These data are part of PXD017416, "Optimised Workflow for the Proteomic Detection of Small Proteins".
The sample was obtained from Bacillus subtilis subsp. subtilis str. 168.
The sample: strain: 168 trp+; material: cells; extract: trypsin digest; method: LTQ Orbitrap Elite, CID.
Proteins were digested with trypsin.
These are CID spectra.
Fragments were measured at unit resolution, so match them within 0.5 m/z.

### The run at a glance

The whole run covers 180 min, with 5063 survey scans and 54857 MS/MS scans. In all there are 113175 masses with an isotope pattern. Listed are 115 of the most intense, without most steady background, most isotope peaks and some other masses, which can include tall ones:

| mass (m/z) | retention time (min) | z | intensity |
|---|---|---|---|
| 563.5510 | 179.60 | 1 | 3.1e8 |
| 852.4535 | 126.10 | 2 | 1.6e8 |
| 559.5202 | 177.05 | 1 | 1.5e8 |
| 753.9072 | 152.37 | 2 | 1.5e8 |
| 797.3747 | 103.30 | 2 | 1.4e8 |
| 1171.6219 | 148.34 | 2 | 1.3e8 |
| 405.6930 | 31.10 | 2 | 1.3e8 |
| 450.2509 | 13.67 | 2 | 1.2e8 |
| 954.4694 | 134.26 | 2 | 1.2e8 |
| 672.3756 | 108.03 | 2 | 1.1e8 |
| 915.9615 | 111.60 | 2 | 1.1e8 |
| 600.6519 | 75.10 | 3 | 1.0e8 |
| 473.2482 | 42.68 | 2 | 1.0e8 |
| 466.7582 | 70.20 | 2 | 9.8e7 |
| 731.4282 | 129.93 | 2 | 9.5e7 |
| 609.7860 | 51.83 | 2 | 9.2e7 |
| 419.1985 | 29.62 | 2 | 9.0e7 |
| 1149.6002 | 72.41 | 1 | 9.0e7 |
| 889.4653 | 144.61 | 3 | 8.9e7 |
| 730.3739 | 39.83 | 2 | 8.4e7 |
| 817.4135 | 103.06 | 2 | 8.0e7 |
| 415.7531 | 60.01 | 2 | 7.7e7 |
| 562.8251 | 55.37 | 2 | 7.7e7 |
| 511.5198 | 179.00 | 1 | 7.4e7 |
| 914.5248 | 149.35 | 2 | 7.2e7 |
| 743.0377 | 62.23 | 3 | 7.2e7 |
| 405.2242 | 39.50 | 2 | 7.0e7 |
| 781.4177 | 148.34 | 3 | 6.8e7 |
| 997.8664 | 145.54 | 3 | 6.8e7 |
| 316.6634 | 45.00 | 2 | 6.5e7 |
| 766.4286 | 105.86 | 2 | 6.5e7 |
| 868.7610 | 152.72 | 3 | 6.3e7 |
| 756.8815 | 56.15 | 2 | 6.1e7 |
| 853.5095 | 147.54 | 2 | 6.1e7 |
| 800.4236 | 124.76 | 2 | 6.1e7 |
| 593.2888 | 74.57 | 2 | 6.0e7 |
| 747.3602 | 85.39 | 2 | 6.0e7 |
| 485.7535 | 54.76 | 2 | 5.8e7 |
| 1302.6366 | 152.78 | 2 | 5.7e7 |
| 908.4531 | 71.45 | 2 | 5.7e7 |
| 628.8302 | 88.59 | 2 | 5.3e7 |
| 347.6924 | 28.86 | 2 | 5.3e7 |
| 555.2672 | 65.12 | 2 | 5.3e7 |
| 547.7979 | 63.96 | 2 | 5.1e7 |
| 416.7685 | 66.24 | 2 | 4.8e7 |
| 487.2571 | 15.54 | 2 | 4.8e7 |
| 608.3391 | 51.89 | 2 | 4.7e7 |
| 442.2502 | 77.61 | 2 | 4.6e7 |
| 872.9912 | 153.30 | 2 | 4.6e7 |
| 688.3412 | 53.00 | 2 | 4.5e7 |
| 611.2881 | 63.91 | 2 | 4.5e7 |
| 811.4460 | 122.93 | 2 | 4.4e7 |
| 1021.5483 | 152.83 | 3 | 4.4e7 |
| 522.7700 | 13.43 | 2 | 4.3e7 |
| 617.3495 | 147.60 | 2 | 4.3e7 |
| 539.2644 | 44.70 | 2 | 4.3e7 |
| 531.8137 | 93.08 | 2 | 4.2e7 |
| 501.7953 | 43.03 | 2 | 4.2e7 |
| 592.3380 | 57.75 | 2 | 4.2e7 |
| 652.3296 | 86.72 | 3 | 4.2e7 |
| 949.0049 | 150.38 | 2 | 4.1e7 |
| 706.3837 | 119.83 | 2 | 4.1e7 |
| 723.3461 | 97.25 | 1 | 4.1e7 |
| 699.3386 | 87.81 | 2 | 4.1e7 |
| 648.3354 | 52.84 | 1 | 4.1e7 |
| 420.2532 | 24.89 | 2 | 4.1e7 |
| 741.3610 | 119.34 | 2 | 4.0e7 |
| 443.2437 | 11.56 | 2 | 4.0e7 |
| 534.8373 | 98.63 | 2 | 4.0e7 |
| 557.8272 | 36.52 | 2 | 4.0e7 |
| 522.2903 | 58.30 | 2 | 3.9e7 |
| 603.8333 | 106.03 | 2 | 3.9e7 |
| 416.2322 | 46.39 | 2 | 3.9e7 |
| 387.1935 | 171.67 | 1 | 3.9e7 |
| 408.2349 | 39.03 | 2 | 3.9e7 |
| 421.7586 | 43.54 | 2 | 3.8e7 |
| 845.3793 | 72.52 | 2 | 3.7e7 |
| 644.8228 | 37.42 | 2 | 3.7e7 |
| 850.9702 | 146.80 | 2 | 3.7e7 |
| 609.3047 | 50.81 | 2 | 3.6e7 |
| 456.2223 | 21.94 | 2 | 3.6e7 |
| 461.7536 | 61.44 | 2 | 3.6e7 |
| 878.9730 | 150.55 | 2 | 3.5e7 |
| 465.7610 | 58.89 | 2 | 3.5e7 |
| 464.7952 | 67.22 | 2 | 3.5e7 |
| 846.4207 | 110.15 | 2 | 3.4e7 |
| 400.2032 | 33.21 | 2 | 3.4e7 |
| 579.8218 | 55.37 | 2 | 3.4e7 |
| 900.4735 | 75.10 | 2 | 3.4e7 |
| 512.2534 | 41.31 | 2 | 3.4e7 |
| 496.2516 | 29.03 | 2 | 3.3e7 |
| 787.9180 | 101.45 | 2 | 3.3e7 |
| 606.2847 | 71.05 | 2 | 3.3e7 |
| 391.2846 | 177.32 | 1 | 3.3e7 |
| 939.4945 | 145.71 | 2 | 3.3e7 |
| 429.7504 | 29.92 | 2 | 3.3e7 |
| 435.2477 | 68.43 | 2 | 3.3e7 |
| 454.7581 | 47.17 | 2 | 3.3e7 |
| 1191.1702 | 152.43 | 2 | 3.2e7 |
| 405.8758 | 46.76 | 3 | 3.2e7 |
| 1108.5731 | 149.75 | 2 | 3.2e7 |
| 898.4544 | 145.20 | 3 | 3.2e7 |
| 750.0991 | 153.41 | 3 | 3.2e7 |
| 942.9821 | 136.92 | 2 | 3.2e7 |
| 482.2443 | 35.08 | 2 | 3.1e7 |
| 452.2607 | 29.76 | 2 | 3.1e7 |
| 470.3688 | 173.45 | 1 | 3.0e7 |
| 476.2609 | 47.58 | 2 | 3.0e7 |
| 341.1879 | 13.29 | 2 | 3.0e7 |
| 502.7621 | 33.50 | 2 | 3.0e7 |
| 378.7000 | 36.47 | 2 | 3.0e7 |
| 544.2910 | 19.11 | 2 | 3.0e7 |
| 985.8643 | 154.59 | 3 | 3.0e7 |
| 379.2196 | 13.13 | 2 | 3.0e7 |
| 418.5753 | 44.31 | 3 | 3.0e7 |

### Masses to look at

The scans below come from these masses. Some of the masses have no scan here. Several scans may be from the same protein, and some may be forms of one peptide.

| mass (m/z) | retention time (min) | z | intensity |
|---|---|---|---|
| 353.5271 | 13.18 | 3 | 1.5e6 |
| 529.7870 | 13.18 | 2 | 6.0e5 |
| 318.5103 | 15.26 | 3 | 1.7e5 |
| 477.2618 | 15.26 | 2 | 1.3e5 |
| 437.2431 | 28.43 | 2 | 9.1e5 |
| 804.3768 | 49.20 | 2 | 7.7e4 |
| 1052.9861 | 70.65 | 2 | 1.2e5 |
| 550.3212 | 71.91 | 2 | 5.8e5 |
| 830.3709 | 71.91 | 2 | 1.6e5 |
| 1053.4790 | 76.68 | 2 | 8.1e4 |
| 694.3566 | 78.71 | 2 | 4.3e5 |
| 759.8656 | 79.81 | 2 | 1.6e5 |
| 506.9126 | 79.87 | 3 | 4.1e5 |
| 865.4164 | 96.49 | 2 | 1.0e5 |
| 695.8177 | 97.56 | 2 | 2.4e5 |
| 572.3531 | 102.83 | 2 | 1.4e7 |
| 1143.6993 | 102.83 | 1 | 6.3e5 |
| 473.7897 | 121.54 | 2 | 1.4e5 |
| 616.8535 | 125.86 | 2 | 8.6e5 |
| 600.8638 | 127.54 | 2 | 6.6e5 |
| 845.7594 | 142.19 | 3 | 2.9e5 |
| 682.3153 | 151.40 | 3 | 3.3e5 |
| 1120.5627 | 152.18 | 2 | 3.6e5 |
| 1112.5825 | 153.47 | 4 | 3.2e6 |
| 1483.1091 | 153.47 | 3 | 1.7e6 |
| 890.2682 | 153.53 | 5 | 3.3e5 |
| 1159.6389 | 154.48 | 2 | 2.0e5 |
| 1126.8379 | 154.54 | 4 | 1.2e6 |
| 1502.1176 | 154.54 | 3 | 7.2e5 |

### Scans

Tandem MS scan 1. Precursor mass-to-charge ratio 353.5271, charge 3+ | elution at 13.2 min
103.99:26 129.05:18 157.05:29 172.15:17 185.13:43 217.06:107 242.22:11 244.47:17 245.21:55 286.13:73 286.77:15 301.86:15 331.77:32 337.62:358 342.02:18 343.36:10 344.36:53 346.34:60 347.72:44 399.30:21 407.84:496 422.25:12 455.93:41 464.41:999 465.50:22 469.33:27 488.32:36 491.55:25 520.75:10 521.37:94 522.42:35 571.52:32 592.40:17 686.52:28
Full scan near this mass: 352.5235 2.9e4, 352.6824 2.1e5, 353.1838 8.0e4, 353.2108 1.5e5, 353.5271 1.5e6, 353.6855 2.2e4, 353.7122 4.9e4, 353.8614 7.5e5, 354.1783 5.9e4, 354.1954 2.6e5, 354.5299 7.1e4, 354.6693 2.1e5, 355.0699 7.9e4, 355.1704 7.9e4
Suggested sequence: MLKDPQAQK [almost certain, 99%]
Protein: Uncharacterized protein YjlC (yjlC, O34633)
Fragment assignments:
* 217.06 = a2
* 245.21 = b2
* 346.34 = y3
* 407.84 = y7²⁺
* 464.41 = y8²⁺
* 488.32 = b4
* 571.52 = y5
* 686.52 = y6

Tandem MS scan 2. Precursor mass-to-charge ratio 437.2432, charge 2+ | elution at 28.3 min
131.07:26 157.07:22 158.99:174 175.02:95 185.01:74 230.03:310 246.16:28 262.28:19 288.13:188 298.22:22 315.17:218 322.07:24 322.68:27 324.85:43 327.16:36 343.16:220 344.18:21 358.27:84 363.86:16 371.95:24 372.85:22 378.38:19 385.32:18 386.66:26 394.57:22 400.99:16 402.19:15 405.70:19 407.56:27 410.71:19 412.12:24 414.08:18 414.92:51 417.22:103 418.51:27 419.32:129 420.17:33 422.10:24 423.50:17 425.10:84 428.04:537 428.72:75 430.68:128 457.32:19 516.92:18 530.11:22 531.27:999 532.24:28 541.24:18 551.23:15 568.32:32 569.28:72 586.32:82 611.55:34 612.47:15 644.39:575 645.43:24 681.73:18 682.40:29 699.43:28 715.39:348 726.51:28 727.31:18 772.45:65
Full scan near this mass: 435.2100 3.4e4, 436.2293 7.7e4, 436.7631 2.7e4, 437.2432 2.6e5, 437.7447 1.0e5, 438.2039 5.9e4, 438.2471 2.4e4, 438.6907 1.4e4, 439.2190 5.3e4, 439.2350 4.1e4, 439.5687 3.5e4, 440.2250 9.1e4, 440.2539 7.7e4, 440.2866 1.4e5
Suggested sequence: TGAINELR [almost certain, 99%]
Protein: Uncharacterized protein YkzS (ykzS, C0H405)
Fragment assignments:
* 131.07 = a2
* 157.07 = y1-H2O
* 158.99 = b2
* 175.02 = y1
* 230.03 = b3
* 288.13 = y2
* 315.17 = a4
* 322.68 = y5²⁺
* 343.16 = b4
* 358.27 = y6²⁺
* 386.66 = y7²⁺
* 417.22 = y3
* 428.04 = parent-H2O²⁺
* 531.27 = y4
* 532.24 = y4+i
* 568.32 = b6-H2O
* 569.28 = b6-NH3
* 586.32 = b6
* 644.39 = y5
* 645.43 = y5+i
* 682.40 = b7-NH3
* 699.43 = b7
* 715.39 = y6
* 772.45 = y7

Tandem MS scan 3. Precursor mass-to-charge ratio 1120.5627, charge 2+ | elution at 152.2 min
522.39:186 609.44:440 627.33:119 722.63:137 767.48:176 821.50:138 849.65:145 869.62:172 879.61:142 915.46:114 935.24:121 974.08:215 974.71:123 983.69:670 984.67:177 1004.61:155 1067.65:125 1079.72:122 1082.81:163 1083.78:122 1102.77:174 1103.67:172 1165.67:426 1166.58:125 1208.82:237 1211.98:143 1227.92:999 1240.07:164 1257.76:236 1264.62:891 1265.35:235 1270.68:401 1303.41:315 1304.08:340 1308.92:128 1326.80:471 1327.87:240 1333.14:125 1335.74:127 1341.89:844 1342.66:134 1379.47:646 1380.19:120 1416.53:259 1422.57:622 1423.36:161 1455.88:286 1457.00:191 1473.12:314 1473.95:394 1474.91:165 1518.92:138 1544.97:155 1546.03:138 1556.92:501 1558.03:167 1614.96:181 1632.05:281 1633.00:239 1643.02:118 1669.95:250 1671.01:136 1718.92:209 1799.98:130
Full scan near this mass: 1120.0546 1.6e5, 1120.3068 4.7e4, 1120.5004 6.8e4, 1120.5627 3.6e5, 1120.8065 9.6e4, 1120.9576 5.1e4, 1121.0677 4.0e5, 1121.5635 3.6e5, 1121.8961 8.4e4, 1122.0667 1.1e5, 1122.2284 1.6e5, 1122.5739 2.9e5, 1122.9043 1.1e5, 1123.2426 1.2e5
Suggested sequence: TLNIELTEDEVNFISDIFK [highly likely, 90%]
Protein: Uncharacterized oxidoreductase YccK (yccK, P46905)
Fragment assignments:
* 522.39 = y4
* 609.44 = y5
* 722.63 = y6
* 767.48 = b7-H2O
* 869.62 = y7
* 983.69 = y8
* 984.67 = y8+i
* 1082.81 = y9
* 1083.78 = y9+i
* 1257.76 = b11
* 1326.80 = y11
* 1327.87 = y11+i
* 1455.88 = y12
* 1457.00 = y12+i
* 1518.92 = b13
* 1556.92 = y13
* 1558.03 = y13+i
* 1614.96 = b14-NH3
* 1632.05 = b14
* 1633.00 = b14+i
* 1669.95 = y14
* 1671.01 = y14+i
* 1718.92 = b15

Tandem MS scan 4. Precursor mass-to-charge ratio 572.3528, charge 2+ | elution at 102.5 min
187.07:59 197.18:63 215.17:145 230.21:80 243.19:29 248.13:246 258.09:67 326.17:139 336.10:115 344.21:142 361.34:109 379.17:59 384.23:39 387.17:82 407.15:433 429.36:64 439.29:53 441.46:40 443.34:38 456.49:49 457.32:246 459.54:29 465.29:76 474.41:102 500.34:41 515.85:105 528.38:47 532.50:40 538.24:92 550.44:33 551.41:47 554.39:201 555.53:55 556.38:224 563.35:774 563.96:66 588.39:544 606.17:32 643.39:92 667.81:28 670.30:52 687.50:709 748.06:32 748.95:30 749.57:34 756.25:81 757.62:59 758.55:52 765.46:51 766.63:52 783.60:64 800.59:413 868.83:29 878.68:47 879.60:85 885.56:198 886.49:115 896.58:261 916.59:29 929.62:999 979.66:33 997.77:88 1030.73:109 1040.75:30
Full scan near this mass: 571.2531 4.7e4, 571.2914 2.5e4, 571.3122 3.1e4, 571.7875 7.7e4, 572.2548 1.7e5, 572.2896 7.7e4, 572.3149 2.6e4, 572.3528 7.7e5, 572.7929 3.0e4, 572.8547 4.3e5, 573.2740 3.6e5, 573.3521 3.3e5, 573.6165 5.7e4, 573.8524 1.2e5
Suggested sequence: LTELVNILTK [almost certain, 99%]
Protein: Uncharacterized protein YjlC (yjlC, O34633)
Fragment assignments:
* 197.18 = b2-H2O
* 215.17 = b2
* 230.21 = y2-H2O
* 248.13 = y2
* 326.17 = b3-H2O
* 344.21 = b3
* 361.34 = y3
* 429.36 = a4
* 439.29 = b4-H2O
* 457.32 = b4
* 465.29 = y8²⁺
* 474.41 = y4
* 515.85 = y9²⁺
* 528.38 = a5
* 556.38 = b5
* 563.35 = parent-H2O²⁺
* 588.39 = y5
* 687.50 = y6
* 765.46 = b7-H2O
* 800.59 = y7
* 878.68 = b8-H2O
* 879.60 = b8-NH3
* 896.58 = b8
* 929.62 = y8
* 979.66 = b9-H2O
* 997.77 = b9
* 1030.73 = y9

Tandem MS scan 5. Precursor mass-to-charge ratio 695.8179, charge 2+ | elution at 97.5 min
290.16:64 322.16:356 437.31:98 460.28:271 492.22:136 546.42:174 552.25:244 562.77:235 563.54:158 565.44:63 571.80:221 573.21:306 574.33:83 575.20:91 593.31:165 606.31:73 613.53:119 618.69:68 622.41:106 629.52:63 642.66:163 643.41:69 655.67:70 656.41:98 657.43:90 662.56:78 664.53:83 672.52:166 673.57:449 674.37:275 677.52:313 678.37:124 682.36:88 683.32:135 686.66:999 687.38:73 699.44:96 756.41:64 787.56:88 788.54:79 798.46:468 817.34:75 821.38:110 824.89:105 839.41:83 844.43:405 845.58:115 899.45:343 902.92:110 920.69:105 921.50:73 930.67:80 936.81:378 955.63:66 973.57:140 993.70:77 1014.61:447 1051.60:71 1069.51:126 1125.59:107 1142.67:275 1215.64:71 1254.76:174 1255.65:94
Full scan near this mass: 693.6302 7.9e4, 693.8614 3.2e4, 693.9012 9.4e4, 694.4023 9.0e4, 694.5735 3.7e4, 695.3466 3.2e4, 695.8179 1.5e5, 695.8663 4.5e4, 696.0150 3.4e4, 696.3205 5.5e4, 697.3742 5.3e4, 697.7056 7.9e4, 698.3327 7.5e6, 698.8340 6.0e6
Suggested sequence: FTQDTVFDDFR [almost certain, 99%]
Protein: Uncharacterized oxidoreductase YccK (yccK, P46905)
Fragment assignments:
* 322.16 = y2
* 437.31 = y3
* 492.22 = b4
* 552.25 = y4
* 571.80 = y9²⁺
* 575.20 = b5-H2O
* 593.31 = b5
* 622.41 = y10²⁺
* 682.36 = y5-NH3
* 686.66 = parent-H2O²⁺
* 699.44 = y5
* 798.46 = y6
* 821.38 = b7-H2O
* 839.41 = b7
* 899.45 = y7
* 1014.61 = y8
* 1051.60 = b9-H2O
* 1069.51 = b9
* 1142.67 = y9

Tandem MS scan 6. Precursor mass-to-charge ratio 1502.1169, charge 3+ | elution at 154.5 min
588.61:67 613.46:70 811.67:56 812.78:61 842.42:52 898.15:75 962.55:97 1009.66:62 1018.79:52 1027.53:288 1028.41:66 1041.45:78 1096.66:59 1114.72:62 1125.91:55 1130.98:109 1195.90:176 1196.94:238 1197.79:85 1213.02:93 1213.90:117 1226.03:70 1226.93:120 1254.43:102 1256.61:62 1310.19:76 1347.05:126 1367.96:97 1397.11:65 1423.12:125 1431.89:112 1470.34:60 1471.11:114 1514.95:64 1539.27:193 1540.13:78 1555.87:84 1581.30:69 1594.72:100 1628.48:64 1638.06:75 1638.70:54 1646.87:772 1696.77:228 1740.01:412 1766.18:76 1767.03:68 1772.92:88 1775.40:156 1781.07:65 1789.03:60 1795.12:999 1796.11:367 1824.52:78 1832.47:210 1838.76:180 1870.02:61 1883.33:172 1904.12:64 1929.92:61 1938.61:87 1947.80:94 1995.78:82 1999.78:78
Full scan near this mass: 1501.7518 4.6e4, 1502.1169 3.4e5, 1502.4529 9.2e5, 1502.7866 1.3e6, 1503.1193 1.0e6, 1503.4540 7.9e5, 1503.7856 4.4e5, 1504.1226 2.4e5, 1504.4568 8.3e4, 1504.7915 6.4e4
Suggested sequence: (+57.02)-PETIDQTNASVSQSQQDLIDQLLKPEVQESLTVLVDQLPK [about even, 40%]
Protein: Uncharacterized protein YjlC (yjlC, O34633), if the peptide is right
Fragment assignments:
* 613.46 = b5
* 812.78 = y7
* 842.42 = b7
* 898.15 = y16²⁺
* 1009.66 = b9-H2O
* 1018.79 = y18²⁺
* 1027.53 = b9
* 1028.41 = b9+i
* 1096.66 = b10-H2O
* 1125.91 = y10
* 1195.90 = y11-NH3 or b11-H2O
* 1196.94 = y21²⁺
* 1213.02 = y11
* 1213.90 = b11
* 1310.19 = y23²⁺
* 1347.05 = b24-H2O²⁺
* 1539.27 = y27²⁺
* 1646.87 = b29²⁺ or y29²⁺
* 1766.18 = y32-H2O²⁺
* 1775.40 = y32²⁺
* 1795.12 = y16
* 1796.11 = y16+i
* 1832.47 = y33²⁺
* 1870.02 = b17-NH3

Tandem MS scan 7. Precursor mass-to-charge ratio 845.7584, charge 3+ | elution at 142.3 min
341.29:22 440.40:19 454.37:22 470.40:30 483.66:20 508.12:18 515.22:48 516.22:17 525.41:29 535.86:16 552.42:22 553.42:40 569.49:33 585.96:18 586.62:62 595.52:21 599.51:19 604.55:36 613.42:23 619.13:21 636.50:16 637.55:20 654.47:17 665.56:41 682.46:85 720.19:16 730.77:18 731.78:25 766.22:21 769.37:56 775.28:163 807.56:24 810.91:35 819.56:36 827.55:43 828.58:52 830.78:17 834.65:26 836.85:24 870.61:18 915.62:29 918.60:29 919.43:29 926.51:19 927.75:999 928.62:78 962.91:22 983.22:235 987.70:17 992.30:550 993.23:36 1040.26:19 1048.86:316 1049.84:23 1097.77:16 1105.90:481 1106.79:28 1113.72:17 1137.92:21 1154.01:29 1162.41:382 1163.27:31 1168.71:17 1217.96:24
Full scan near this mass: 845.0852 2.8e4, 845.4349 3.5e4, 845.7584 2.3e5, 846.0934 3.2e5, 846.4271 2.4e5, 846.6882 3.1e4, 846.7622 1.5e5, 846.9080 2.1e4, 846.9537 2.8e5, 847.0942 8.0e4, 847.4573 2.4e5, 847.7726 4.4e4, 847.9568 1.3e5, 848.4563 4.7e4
Suggested sequence: VIINLEPTYC(+57.02)DSLFDMVIHQK [highly likely, 90%]
Protein: NAD-dependent protein deacetylase (cobB, O07595)
Fragment assignments:
* 553.42 = b5
* 682.46 = b6
* 775.28 = y19³⁺
* 828.58 = y13²⁺
* 927.75 = y15²⁺
* 983.22 = y16-H2O²⁺
* 992.30 = y16²⁺
* 1048.86 = y17²⁺
* 1105.90 = y18²⁺
* 1162.41 = y19²⁺

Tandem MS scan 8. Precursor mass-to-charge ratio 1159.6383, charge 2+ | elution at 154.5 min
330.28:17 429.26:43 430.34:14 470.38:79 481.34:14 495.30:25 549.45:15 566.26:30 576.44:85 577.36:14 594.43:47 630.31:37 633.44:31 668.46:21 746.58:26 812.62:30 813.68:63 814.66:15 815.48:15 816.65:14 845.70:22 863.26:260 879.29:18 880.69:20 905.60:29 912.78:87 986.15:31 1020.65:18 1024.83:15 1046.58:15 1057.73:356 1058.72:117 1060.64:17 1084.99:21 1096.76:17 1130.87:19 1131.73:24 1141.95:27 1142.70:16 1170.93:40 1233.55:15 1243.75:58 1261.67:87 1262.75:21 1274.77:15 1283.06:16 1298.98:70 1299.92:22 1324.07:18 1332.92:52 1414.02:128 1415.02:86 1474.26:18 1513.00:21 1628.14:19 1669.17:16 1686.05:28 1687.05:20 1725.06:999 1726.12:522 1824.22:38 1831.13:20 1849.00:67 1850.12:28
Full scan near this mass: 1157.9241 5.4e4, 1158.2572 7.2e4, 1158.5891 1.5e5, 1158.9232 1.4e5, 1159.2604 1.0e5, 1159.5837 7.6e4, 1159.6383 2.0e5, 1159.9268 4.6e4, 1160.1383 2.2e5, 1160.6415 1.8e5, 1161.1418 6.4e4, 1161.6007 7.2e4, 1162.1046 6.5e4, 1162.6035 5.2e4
Suggested sequence: FSIFVPDVDQLPDVLYPLLK [almost certain, 99%]
Protein: Uncharacterized protein YojO (yojO, O31849)
Fragment assignments:
* 330.28 = b3-H2O
* 470.38 = y4
* 495.30 = b4
* 576.44 = b5-H2O
* 577.36 = b5-H2O+i
* 594.43 = b5
* 633.44 = y5
* 746.58 = y6
* 845.70 = y7
* 863.26 = y15²⁺
* 905.60 = b8
* 912.78 = y16²⁺
* 986.15 = y17²⁺
* 1057.73 = y9
* 1058.72 = y9+i
* 1131.73 = b10-NH3
* 1170.93 = y10
* 1243.75 = b11-H2O
* 1261.67 = b11
* 1262.75 = b11+i
* 1298.98 = y11
* 1299.92 = y11+i
* 1414.02 = y12
* 1415.02 = y12+i
* 1513.00 = y13
* 1686.05 = b15
* 1687.05 = b15+i
* 1725.06 = y15
* 1726.12 = y15+i
* 1824.22 = y16
* 1849.00 = b16
* 1850.12 = b16+i

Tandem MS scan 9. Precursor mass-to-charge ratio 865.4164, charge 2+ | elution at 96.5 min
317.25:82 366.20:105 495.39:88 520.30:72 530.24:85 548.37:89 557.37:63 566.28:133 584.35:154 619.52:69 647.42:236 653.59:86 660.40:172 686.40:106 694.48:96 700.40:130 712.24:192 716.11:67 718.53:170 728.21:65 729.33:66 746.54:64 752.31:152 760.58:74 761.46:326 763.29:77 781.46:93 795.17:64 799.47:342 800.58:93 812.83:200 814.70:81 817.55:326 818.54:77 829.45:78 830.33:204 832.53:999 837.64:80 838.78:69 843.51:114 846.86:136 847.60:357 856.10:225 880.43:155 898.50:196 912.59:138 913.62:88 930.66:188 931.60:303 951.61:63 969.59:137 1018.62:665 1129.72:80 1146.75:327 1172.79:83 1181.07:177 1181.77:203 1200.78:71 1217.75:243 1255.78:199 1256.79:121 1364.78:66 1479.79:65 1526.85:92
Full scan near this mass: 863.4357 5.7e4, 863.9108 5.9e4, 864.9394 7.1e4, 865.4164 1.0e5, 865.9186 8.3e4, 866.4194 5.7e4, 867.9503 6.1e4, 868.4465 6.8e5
Suggested sequence: not identified

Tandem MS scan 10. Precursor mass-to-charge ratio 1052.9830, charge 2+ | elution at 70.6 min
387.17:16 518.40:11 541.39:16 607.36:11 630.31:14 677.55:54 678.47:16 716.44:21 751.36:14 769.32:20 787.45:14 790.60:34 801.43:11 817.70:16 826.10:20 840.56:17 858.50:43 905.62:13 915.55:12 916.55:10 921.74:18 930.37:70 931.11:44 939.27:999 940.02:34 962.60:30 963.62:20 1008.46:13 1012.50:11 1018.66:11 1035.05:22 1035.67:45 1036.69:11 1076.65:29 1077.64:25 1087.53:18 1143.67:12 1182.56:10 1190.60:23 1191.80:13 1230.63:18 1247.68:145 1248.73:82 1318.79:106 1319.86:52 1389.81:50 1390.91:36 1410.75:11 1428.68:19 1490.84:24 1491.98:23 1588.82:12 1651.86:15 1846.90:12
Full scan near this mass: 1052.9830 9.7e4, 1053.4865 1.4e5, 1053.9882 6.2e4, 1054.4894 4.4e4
Suggested sequence: EVPEC(+57.02)TAAGNNGDIC(+57.02)GTVLK [almost certain, 99%]
Protein: NAD-dependent protein deacetylase (cobB, O07595)
Fragment assignments:
* 677.55 = y6
* 678.47 = y6+i
* 716.44 = b6
* 787.45 = b7
* 790.60 = y7
* 826.10 = y16²⁺
* 858.50 = b8
* 905.62 = y8
* 915.55 = b9
* 939.27 = y18²⁺
* 962.60 = y9
* 963.62 = y9+i
* 1076.65 = y10
* 1077.64 = y10+i
* 1182.56 = b12-H2O
* 1190.60 = y11
* 1191.80 = y11+i
* 1247.68 = y12
* 1248.73 = y12+i
* 1318.79 = y13
* 1319.86 = y13+i
* 1389.81 = y14
* 1390.91 = y14+i
* 1410.75 = b14-H2O
* 1428.68 = b14
* 1490.84 = y15
* 1491.98 = y15+i

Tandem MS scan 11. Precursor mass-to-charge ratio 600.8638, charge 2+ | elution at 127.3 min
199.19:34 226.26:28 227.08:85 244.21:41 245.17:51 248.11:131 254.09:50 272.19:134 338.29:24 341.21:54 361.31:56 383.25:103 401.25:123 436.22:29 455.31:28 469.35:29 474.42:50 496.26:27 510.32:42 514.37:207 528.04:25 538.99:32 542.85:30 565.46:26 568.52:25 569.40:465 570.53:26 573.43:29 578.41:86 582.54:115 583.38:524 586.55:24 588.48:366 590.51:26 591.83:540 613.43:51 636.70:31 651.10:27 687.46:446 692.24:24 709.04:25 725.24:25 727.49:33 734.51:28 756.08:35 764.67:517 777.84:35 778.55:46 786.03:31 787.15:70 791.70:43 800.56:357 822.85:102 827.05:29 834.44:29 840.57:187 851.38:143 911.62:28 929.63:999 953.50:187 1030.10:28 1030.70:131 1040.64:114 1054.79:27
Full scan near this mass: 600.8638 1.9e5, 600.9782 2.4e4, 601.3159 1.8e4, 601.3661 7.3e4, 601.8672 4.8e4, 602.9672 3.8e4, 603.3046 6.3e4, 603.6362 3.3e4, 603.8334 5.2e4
Against scan 4, the neutral mass is about 57.02 Da heavier. Recurring here: scan 4's y2, y3, y4, y5, y6, y7, y8 and y9. Moved by the same mass: scan 4's b2 to 272.19, b3 to 401.25, b4 to 514.37, b5 to 613.43, b8 to 953.50.
Suggested sequence: (+57.02)-LTELVNILTK [more likely than not, 75%]
Protein: Uncharacterized protein YjlC (yjlC, O34633), if the peptide is right
Fragment assignments:
* 244.21 = a2
* 248.11 = y2
* 272.19 = b2
* 361.31 = y3
* 383.25 = b3-H2O
* 401.25 = b3
* 474.42 = y4
* 496.26 = b4-H2O
* 514.37 = b4
* 588.48 = y5
* 591.83 = parent-H2O²⁺
* 613.43 = b5
* 687.46 = y6
* 727.49 = b6
* 800.56 = y7
* 840.57 = b7
* 911.62 = y8-H2O
* 929.63 = y8
* 953.50 = b8
* 1030.70 = y9
* 1054.79 = b9

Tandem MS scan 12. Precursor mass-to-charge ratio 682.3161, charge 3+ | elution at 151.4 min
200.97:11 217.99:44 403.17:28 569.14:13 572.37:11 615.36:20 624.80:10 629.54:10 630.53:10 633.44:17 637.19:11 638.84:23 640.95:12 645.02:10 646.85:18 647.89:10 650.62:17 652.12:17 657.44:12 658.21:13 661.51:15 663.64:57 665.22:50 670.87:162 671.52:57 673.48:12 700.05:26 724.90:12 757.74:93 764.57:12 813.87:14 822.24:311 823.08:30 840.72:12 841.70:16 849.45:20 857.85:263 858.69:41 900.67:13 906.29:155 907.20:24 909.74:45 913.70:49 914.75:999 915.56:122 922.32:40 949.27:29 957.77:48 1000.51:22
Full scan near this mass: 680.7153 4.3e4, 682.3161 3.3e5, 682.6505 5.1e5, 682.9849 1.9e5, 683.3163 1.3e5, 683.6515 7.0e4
Suggested sequence: none found

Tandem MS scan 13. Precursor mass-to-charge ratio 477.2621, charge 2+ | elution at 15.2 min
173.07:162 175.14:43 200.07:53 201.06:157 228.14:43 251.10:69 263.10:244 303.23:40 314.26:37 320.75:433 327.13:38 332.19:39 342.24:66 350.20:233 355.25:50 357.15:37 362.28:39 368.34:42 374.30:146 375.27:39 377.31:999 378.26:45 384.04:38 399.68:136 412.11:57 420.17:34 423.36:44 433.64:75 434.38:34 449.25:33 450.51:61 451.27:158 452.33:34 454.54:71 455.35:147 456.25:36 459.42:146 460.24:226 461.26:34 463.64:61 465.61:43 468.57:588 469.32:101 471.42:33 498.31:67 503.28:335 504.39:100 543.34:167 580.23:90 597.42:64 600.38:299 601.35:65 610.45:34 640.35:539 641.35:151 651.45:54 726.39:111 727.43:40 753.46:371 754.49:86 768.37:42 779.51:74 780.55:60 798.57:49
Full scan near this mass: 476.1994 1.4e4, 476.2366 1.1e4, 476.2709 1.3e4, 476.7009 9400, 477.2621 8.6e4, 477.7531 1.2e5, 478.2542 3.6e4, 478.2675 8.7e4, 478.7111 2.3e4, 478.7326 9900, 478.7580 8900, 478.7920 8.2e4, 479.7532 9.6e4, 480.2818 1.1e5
Suggested sequence: SILHEAQR [almost certain, 99%]
Protein: NAD-dependent protein deacetylase (cobB, O07595)
Fragment assignments:
* 173.07 = a2
* 175.14 = y1
* 201.06 = b2
* 303.23 = y2
* 314.26 = b3
* 320.75 = y5²⁺
* 374.30 = y3
* 375.27 = y3+i
* 377.31 = y6²⁺
* 451.27 = b4
* 452.33 = b4+i
* 468.57 = parent-H2O²⁺
* 503.28 = y4
* 504.39 = y4+i
* 580.23 = b5
* 640.35 = y5
* 641.35 = y5+i
* 651.45 = b6
* 753.46 = y6
* 754.49 = y6+i
* 779.51 = b7

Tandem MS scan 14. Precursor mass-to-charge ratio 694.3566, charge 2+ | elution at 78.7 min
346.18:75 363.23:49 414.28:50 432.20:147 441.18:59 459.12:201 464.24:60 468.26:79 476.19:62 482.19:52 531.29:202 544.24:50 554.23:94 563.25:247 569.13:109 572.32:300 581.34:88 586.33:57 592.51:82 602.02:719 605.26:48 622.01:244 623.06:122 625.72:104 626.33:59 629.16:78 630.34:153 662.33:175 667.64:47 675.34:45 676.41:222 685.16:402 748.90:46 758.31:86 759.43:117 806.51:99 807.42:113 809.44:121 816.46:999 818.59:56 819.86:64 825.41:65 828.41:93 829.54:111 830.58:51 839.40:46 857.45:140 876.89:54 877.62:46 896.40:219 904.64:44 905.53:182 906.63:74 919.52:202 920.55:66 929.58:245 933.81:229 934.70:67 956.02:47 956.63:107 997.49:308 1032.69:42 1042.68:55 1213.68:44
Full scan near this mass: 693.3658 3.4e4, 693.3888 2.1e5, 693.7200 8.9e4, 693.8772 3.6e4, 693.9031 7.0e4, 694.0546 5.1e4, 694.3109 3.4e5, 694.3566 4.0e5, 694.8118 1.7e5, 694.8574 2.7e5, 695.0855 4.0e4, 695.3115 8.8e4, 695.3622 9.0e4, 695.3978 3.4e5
Suggested sequence: SEELIGEVVQER [almost certain, 99%]
Protein: Uncharacterized oxidoreductase YccK (yccK, P46905)
Fragment assignments:
* 346.18 = b3
* 414.28 = y3-H2O
* 432.20 = y3
* 441.18 = b4-H2O
* 459.12 = b4
* 531.29 = y4
* 544.24 = a5
* 554.23 = b5-H2O
* 572.32 = b5
* 586.33 = y10²⁺
* 630.34 = y5
* 685.16 = parent-H2O²⁺
* 758.31 = b7
* 759.43 = y6
* 816.46 = y7
* 839.40 = b8-H2O
* 857.45 = b8
* 929.58 = y8
* 956.63 = b9
* 1042.68 = y9
* 1213.68 = b11

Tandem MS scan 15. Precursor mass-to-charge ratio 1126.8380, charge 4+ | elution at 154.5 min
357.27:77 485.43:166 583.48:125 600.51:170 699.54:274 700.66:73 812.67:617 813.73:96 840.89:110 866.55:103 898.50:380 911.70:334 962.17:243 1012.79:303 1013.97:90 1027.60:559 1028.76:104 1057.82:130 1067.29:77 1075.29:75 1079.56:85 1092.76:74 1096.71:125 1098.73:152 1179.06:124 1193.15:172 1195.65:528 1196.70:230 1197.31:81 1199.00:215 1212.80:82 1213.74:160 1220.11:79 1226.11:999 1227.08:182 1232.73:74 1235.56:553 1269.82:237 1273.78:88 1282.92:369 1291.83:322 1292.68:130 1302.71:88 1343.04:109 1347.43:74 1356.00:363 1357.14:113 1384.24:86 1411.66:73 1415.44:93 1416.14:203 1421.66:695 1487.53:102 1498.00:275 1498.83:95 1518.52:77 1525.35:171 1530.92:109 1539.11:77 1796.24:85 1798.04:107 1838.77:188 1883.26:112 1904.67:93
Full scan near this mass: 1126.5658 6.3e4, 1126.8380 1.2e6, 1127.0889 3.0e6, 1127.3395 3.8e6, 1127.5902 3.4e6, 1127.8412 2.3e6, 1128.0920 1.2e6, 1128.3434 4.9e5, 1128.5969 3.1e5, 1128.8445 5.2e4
Suggested sequence: no reliable match

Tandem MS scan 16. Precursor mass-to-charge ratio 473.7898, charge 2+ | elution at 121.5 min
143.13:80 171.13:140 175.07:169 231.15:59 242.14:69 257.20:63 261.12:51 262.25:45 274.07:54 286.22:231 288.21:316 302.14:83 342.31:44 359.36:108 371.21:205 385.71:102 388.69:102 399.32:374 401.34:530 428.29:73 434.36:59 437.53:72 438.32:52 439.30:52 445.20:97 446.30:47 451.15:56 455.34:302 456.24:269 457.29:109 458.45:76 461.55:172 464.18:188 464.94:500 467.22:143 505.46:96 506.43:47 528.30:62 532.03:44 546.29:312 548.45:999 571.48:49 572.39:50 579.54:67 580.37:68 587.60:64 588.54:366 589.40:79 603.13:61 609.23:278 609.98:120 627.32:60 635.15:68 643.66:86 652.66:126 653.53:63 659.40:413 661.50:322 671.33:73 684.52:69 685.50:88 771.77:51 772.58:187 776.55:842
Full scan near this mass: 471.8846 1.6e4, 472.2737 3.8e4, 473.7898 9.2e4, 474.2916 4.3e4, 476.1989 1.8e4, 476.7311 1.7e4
Suggested sequence: GLDLFLIR [almost certain, 99%]
Protein: DNA methyltransferase A (dnmA, O31504)
Fragment assignments:
* 143.13 = a2
* 171.13 = b2
* 175.07 = y1
* 286.22 = b3
* 288.21 = y2
* 399.32 = b4
* 401.34 = y3
* 464.94 = parent-H2O²⁺
* 528.30 = b5-H2O
* 546.29 = b5
* 548.45 = y4
* 659.40 = b6
* 661.50 = y5
* 772.58 = b7
* 776.55 = y6

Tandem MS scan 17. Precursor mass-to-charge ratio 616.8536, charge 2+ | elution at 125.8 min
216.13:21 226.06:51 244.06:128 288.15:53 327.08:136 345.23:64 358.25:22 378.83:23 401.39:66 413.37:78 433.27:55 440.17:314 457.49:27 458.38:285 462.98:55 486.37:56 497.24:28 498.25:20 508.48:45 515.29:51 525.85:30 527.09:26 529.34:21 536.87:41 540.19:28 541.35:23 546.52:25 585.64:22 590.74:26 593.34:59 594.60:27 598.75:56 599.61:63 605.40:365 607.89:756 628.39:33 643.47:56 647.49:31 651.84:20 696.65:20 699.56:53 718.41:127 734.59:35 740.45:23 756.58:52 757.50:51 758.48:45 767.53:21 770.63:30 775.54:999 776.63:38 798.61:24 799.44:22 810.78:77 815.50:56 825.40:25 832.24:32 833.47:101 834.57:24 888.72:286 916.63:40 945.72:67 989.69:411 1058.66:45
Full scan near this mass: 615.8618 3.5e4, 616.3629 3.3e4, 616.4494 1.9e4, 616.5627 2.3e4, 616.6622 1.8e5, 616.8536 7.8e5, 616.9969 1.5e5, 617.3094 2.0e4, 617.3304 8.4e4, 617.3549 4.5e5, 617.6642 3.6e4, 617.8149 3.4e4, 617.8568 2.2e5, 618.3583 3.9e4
Suggested sequence: NETIGLFGLLR [almost certain, 99%]
Protein: Uncharacterized protein YjlC (yjlC, O34633)
Fragment assignments:
* 216.13 = a2
* 226.06 = b2-H2O
* 244.06 = b2
* 288.15 = y2
* 327.08 = b3-H2O
* 345.23 = b3
* 401.39 = y3
* 440.17 = b4-H2O or y4-H2O
* 458.38 = y4 or b4
* 497.24 = b5-H2O
* 515.29 = b5
* 605.40 = y5
* 607.89 = parent-H2O²⁺
* 628.39 = b6
* 718.41 = y6
* 775.54 = y7
* 776.63 = y7+i
* 815.50 = b8-NH3
* 888.72 = y8
* 945.72 = b9
* 989.69 = y9
* 1058.66 = b10

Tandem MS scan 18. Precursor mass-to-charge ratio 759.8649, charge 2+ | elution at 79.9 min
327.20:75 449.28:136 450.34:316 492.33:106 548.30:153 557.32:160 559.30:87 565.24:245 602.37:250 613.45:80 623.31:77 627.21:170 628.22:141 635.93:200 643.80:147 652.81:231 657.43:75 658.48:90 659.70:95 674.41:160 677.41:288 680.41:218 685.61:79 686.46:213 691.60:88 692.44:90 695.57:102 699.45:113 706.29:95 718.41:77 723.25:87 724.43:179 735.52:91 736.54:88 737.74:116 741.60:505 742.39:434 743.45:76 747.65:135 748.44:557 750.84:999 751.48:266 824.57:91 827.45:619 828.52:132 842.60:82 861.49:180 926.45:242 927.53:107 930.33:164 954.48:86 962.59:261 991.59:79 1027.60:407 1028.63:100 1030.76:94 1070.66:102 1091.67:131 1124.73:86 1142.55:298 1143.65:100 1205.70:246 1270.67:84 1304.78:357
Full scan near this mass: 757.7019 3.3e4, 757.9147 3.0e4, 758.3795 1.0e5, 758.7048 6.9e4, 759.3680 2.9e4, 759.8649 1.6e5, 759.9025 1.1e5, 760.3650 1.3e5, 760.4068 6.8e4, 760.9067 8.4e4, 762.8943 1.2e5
Relative to scan 5, the neutral mass is about 128.09 Da heavier. Recurring here: scan 5's b4. Moved by the same mass: scan 5's y2 to 450.34 (y3 here), y4 to 680.41 (y5 here), y5 to 827.45 (y6 here), y6 to 926.45 (y7 here), y7 to 1027.60 (y8 here).
Suggested sequence: FTQDTVFDDFRK [almost certain, 99%]
Protein: Uncharacterized oxidoreductase YccK (yccK, P46905)
Fragment assignments:
* 450.34 = y3
* 492.33 = b4
* 548.30 = y4-NH3
* 565.24 = y4 or a5
* 635.93 = y10²⁺
* 674.41 = b6-H2O
* 680.41 = y5
* 686.46 = y11²⁺
* 692.44 = b6
* 750.84 = parent-H2O²⁺
* 827.45 = y6
* 828.52 = y6+i
* 926.45 = y7
* 927.53 = y7+i
* 954.48 = b8
* 1027.60 = y8
* 1028.63 = y8+i
* 1142.55 = y9
* 1143.65 = y9+i
* 1270.67 = y10

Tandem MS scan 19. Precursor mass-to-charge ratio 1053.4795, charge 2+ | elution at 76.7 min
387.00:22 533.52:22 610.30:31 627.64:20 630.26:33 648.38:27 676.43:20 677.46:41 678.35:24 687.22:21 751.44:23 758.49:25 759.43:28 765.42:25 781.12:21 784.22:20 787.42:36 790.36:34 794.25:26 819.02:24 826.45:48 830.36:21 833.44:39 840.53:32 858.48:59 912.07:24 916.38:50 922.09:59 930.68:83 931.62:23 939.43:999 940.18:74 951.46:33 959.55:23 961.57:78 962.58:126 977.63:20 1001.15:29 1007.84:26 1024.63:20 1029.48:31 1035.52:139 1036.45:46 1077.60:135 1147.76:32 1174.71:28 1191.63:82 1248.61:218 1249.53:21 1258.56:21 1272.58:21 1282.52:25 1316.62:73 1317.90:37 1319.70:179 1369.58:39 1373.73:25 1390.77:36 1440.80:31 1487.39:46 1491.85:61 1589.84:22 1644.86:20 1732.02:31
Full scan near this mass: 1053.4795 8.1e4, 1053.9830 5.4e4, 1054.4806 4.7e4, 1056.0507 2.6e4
Against scan 10, the neutral mass is about 0.99 Da heavier. The peaks in common include scan 10's b7, b8, y6, y9, y16²⁺ and y18²⁺.
Suggested sequence: EVPEC(+57.02)TAAGNN(+0.98)GDIC(+57.02)GTVLK [almost certain, 98%]
Protein: NAD-dependent protein deacetylase (cobB, O07595)
Fragment assignments:
* 677.46 = y6
* 759.43 = a7
* 787.42 = b7
* 826.45 = y16²⁺
* 830.36 = a8
* 840.53 = b8-H2O
* 858.48 = b8
* 930.68 = y18-H2O²⁺
* 939.43 = y18²⁺
* 962.58 = y9
* 1029.48 = b10
* 1077.60 = y10
* 1174.71 = y11-NH3
* 1191.63 = y11
* 1248.61 = y12
* 1249.53 = y12+i
* 1316.62 = b13
* 1319.70 = y13
* 1373.73 = y14-NH3
* 1390.77 = y14
* 1491.85 = y15
* 1589.84 = b15

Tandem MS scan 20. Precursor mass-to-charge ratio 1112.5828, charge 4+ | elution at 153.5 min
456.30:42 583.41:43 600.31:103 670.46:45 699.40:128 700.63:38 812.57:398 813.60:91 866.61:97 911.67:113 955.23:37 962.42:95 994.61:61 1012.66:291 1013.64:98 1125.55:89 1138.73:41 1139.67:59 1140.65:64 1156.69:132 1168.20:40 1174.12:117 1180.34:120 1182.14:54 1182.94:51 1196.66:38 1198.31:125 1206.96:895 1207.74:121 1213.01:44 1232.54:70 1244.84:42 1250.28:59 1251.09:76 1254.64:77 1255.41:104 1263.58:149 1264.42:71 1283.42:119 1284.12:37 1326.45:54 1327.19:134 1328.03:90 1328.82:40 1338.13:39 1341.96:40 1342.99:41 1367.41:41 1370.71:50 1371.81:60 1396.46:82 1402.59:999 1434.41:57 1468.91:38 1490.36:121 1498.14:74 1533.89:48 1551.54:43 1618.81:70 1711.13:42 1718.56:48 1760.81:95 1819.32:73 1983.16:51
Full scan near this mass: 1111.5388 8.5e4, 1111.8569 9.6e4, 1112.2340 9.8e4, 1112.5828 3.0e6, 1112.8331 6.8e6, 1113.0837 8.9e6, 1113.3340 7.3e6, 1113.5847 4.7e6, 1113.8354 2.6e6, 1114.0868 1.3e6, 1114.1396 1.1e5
Suggested sequence: PETIDQTNASVSQSQQDLIDQLLKPEVQESLTVLVDQLPK [highly likely, 90%]
Protein: Uncharacterized protein YjlC (yjlC, O34633)
Fragment assignments:
* 456.30 = y8²⁺
* 583.41 = y5-NH3
* 600.31 = y5
* 699.40 = y6
* 812.57 = y7
* 813.60 = y7+i
* 911.67 = y8
* 962.42 = y17²⁺
* 994.61 = y9-H2O
* 1012.66 = y9
* 1013.64 = y9+i
* 1125.55 = y10
* 1138.73 = b11-H2O
* 1156.69 = b11
* 1196.66 = y21²⁺
* 1206.96 = b22²⁺
* 1255.41 = y34³⁺
* 1263.58 = b23²⁺
* 1327.19 = b24²⁺
* 1341.96 = y12
* 1342.99 = y12+i
* 1371.81 = b13
* 1718.56 = b31²⁺

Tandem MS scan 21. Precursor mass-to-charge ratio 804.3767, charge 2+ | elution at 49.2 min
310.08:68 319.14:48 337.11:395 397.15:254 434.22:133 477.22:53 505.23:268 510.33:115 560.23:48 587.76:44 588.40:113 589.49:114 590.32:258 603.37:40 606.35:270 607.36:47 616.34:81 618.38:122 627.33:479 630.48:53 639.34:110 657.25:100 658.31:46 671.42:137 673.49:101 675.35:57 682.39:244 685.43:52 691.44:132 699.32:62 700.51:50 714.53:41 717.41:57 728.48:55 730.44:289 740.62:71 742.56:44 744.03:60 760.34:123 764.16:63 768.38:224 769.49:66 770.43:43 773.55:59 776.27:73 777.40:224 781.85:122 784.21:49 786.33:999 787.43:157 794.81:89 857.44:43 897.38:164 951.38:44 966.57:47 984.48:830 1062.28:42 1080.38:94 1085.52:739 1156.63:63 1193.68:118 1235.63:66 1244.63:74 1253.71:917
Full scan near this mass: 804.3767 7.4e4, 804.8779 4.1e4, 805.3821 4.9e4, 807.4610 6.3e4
Suggested sequence: EPQPATSEEELSYK [almost certain, 99%]
Protein: Uncharacterized protein YojO (yojO, O31849)
Fragment assignments:
* 310.08 = y2
* 337.11 = b3-H2O
* 397.15 = y3
* 434.22 = b4-H2O
* 505.23 = b5-H2O
* 510.33 = y4
* 606.35 = b6-H2O
* 618.38 = y11-H2O²⁺
* 627.33 = y11²⁺
* 639.34 = y5
* 682.39 = y12-H2O²⁺
* 691.44 = y12²⁺
* 768.38 = y6
* 769.49 = y6+i
* 897.38 = y7
* 951.38 = b9-H2O
* 966.57 = y8-H2O
* 984.48 = y8
* 1080.38 = b10-H2O
* 1085.52 = y9
* 1156.63 = y10
* 1235.63 = y11-H2O
* 1253.71 = y11

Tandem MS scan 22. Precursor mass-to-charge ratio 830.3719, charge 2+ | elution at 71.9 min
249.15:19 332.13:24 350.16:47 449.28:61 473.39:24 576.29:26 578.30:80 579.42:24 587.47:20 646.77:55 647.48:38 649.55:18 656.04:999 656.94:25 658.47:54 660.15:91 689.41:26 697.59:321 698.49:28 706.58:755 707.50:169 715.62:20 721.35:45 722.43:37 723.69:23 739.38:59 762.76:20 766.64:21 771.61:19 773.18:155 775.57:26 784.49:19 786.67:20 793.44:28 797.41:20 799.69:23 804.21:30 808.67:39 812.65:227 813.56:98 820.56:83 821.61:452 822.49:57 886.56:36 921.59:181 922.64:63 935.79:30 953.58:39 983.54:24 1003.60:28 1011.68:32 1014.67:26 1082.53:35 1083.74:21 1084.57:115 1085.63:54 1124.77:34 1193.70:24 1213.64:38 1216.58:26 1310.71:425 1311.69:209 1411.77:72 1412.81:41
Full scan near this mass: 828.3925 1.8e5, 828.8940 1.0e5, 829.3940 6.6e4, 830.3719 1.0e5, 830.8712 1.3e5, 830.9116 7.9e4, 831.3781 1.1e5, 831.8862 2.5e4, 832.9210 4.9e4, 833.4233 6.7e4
Suggested sequence: TFTPEYTLEENC(+57.02)R [almost certain, 99%]
Protein: UPF0699 transmembrane protein YdbT (ydbT, P96616)
Fragment assignments:
* 249.15 = b2
* 332.13 = b3-H2O
* 350.16 = b3
* 449.28 = y3
* 576.29 = b5
* 578.30 = y4
* 579.42 = y4+i
* 656.04 = y10²⁺
* 689.41 = y5-H2O
* 697.59 = y11-H2O²⁺
* 706.58 = y11²⁺
* 721.35 = b6-H2O
* 739.38 = b6
* 820.56 = y6
* 821.61 = parent-H2O²⁺
* 921.59 = y7
* 922.64 = y7+i
* 953.58 = b8
* 1082.53 = b9
* 1084.57 = y8
* 1085.63 = y8+i
* 1193.70 = b10-H2O
* 1213.64 = y9
* 1310.71 = y10
* 1311.69 = y10+i
* 1411.77 = y11
* 1412.81 = y11+i

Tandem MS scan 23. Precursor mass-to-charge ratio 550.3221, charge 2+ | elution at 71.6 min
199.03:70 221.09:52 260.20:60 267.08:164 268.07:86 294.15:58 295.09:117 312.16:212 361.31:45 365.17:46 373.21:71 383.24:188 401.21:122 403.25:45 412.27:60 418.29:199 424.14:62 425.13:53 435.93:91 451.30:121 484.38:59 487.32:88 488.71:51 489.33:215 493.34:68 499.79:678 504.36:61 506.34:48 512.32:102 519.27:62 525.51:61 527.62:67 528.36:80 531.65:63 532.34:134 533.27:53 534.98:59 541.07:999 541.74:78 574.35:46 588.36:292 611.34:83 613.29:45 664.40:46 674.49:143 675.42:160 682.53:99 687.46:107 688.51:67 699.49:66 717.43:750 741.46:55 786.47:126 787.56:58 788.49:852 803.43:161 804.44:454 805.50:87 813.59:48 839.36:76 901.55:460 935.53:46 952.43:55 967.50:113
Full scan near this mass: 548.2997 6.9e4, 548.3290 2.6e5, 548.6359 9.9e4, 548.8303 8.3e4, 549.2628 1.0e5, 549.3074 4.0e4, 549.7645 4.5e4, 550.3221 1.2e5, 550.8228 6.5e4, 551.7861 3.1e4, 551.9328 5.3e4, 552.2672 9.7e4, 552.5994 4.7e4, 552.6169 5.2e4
Suggested sequence: TPLAEVAGTLK [almost certain, 99%]
Protein: Uncharacterized oxidoreductase YccK (yccK, P46905)
Fragment assignments:
* 199.03 = b2
* 260.20 = y2
* 294.15 = b3-H2O
* 312.16 = b3
* 361.31 = y3
* 365.17 = b4-H2O
* 383.24 = b4
* 401.21 = y4-NH3
* 418.29 = y4
* 451.30 = y9²⁺
* 489.33 = y5
* 499.79 = y10²⁺
* 512.32 = b5
* 541.07 = parent-H2O²⁺
* 588.36 = y6
* 611.34 = b6
* 664.40 = b7-H2O
* 682.53 = b7
* 699.49 = y7-H2O
* 717.43 = y7
* 788.49 = y8
* 901.55 = y9
* 935.53 = b10-H2O

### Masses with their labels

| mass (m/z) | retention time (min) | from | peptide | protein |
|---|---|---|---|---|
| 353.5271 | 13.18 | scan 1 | MLKDPQAQK | yjlC |
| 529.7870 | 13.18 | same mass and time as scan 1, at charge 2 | MLKDPQAQK | yjlC |
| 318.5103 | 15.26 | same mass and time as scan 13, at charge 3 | SILHEAQR | cobB |
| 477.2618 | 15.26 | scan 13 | SILHEAQR | cobB |
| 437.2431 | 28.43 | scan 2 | TGAINELR | ykzS |
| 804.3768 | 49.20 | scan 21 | EPQPATSEEELSYK | yojO |
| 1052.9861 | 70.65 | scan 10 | EVPEC(+57.02)TAAGNNGDIC(+57.02)GTVLK | cobB |
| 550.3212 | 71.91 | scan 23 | TPLAEVAGTLK | yccK |
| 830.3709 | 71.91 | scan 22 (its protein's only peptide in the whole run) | TFTPEYTLEENC(+57.02)R | ydbT (rests on one peptide) |
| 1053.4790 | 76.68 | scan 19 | EVPEC(+57.02)TAAGNN(+0.98)GDIC(+57.02)GTVLK | cobB |
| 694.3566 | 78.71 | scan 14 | SEELIGEVVQER | yccK |
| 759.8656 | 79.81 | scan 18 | FTQDTVFDDFRK | yccK |
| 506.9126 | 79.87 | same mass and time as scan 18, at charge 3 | FTQDTVFDDFRK | yccK |
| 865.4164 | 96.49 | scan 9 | no label | - |
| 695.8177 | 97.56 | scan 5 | FTQDTVFDDFR | yccK |
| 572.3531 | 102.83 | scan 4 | LTELVNILTK | yjlC |
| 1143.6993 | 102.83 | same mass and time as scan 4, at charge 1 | LTELVNILTK | yjlC |
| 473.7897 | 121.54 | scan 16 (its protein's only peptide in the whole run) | GLDLFLIR | dnmA (rests on one peptide) |
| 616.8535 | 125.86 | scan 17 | NETIGLFGLLR | yjlC |
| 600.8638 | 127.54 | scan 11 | (+57.02)-LTELVNILTK (uncertain) | yjlC, if the peptide is right |
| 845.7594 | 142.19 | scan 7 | VIINLEPTYC(+57.02)DSLFDMVIHQK | cobB |
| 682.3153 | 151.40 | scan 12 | no label | - |
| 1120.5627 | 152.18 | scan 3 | TLNIELTEDEVNFISDIFK | yccK |
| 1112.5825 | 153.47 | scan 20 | PETIDQTNASVSQSQQDLIDQLLKPEVQESLTVLVDQLPK | yjlC |
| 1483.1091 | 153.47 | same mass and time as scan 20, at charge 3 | PETIDQTNASVSQSQQDLIDQLLKPEVQESLTVLVDQLPK | yjlC |
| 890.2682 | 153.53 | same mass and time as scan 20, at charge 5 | PETIDQTNASVSQSQQDLIDQLLKPEVQESLTVLVDQLPK | yjlC |
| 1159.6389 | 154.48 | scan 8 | FSIFVPDVDQLPDVLYPLLK | yojO |
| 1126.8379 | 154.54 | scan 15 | no label | - |
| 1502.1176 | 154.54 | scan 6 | (+57.02)-PETIDQTNASVSQSQQDLIDQLLKPEVQESLTVLVDQLPK (only a guess) | yjlC, if the peptide is right |

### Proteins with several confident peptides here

- Scans 1, 4, 17 and 20: 4 peptides of Uncharacterized protein YjlC (yjlC, O34633). These scans cover residues 2-51 and 102-121 of its 140 residues. Scans 6 and 11 may belong here too.
- Scans 3, 5, 14, 18 and 23: 5 peptides of Uncharacterized oxidoreductase YccK (yccK, P46905). These scans cover residues 64-75, 133-143, 217-228 and 292-310 of its 310 residues.
- Scans 7, 10, 13 and 19: 3 peptides of NAD-dependent protein deacetylase (cobB, O07595). These scans cover residues 6-13, 142-161 and 215-235 of its 247 residues.
- Scans 8 and 21: 2 peptides of Uncharacterized protein YojO (yojO, O31849). These scans cover residues 365-378 and 611-630 of its 638 residues.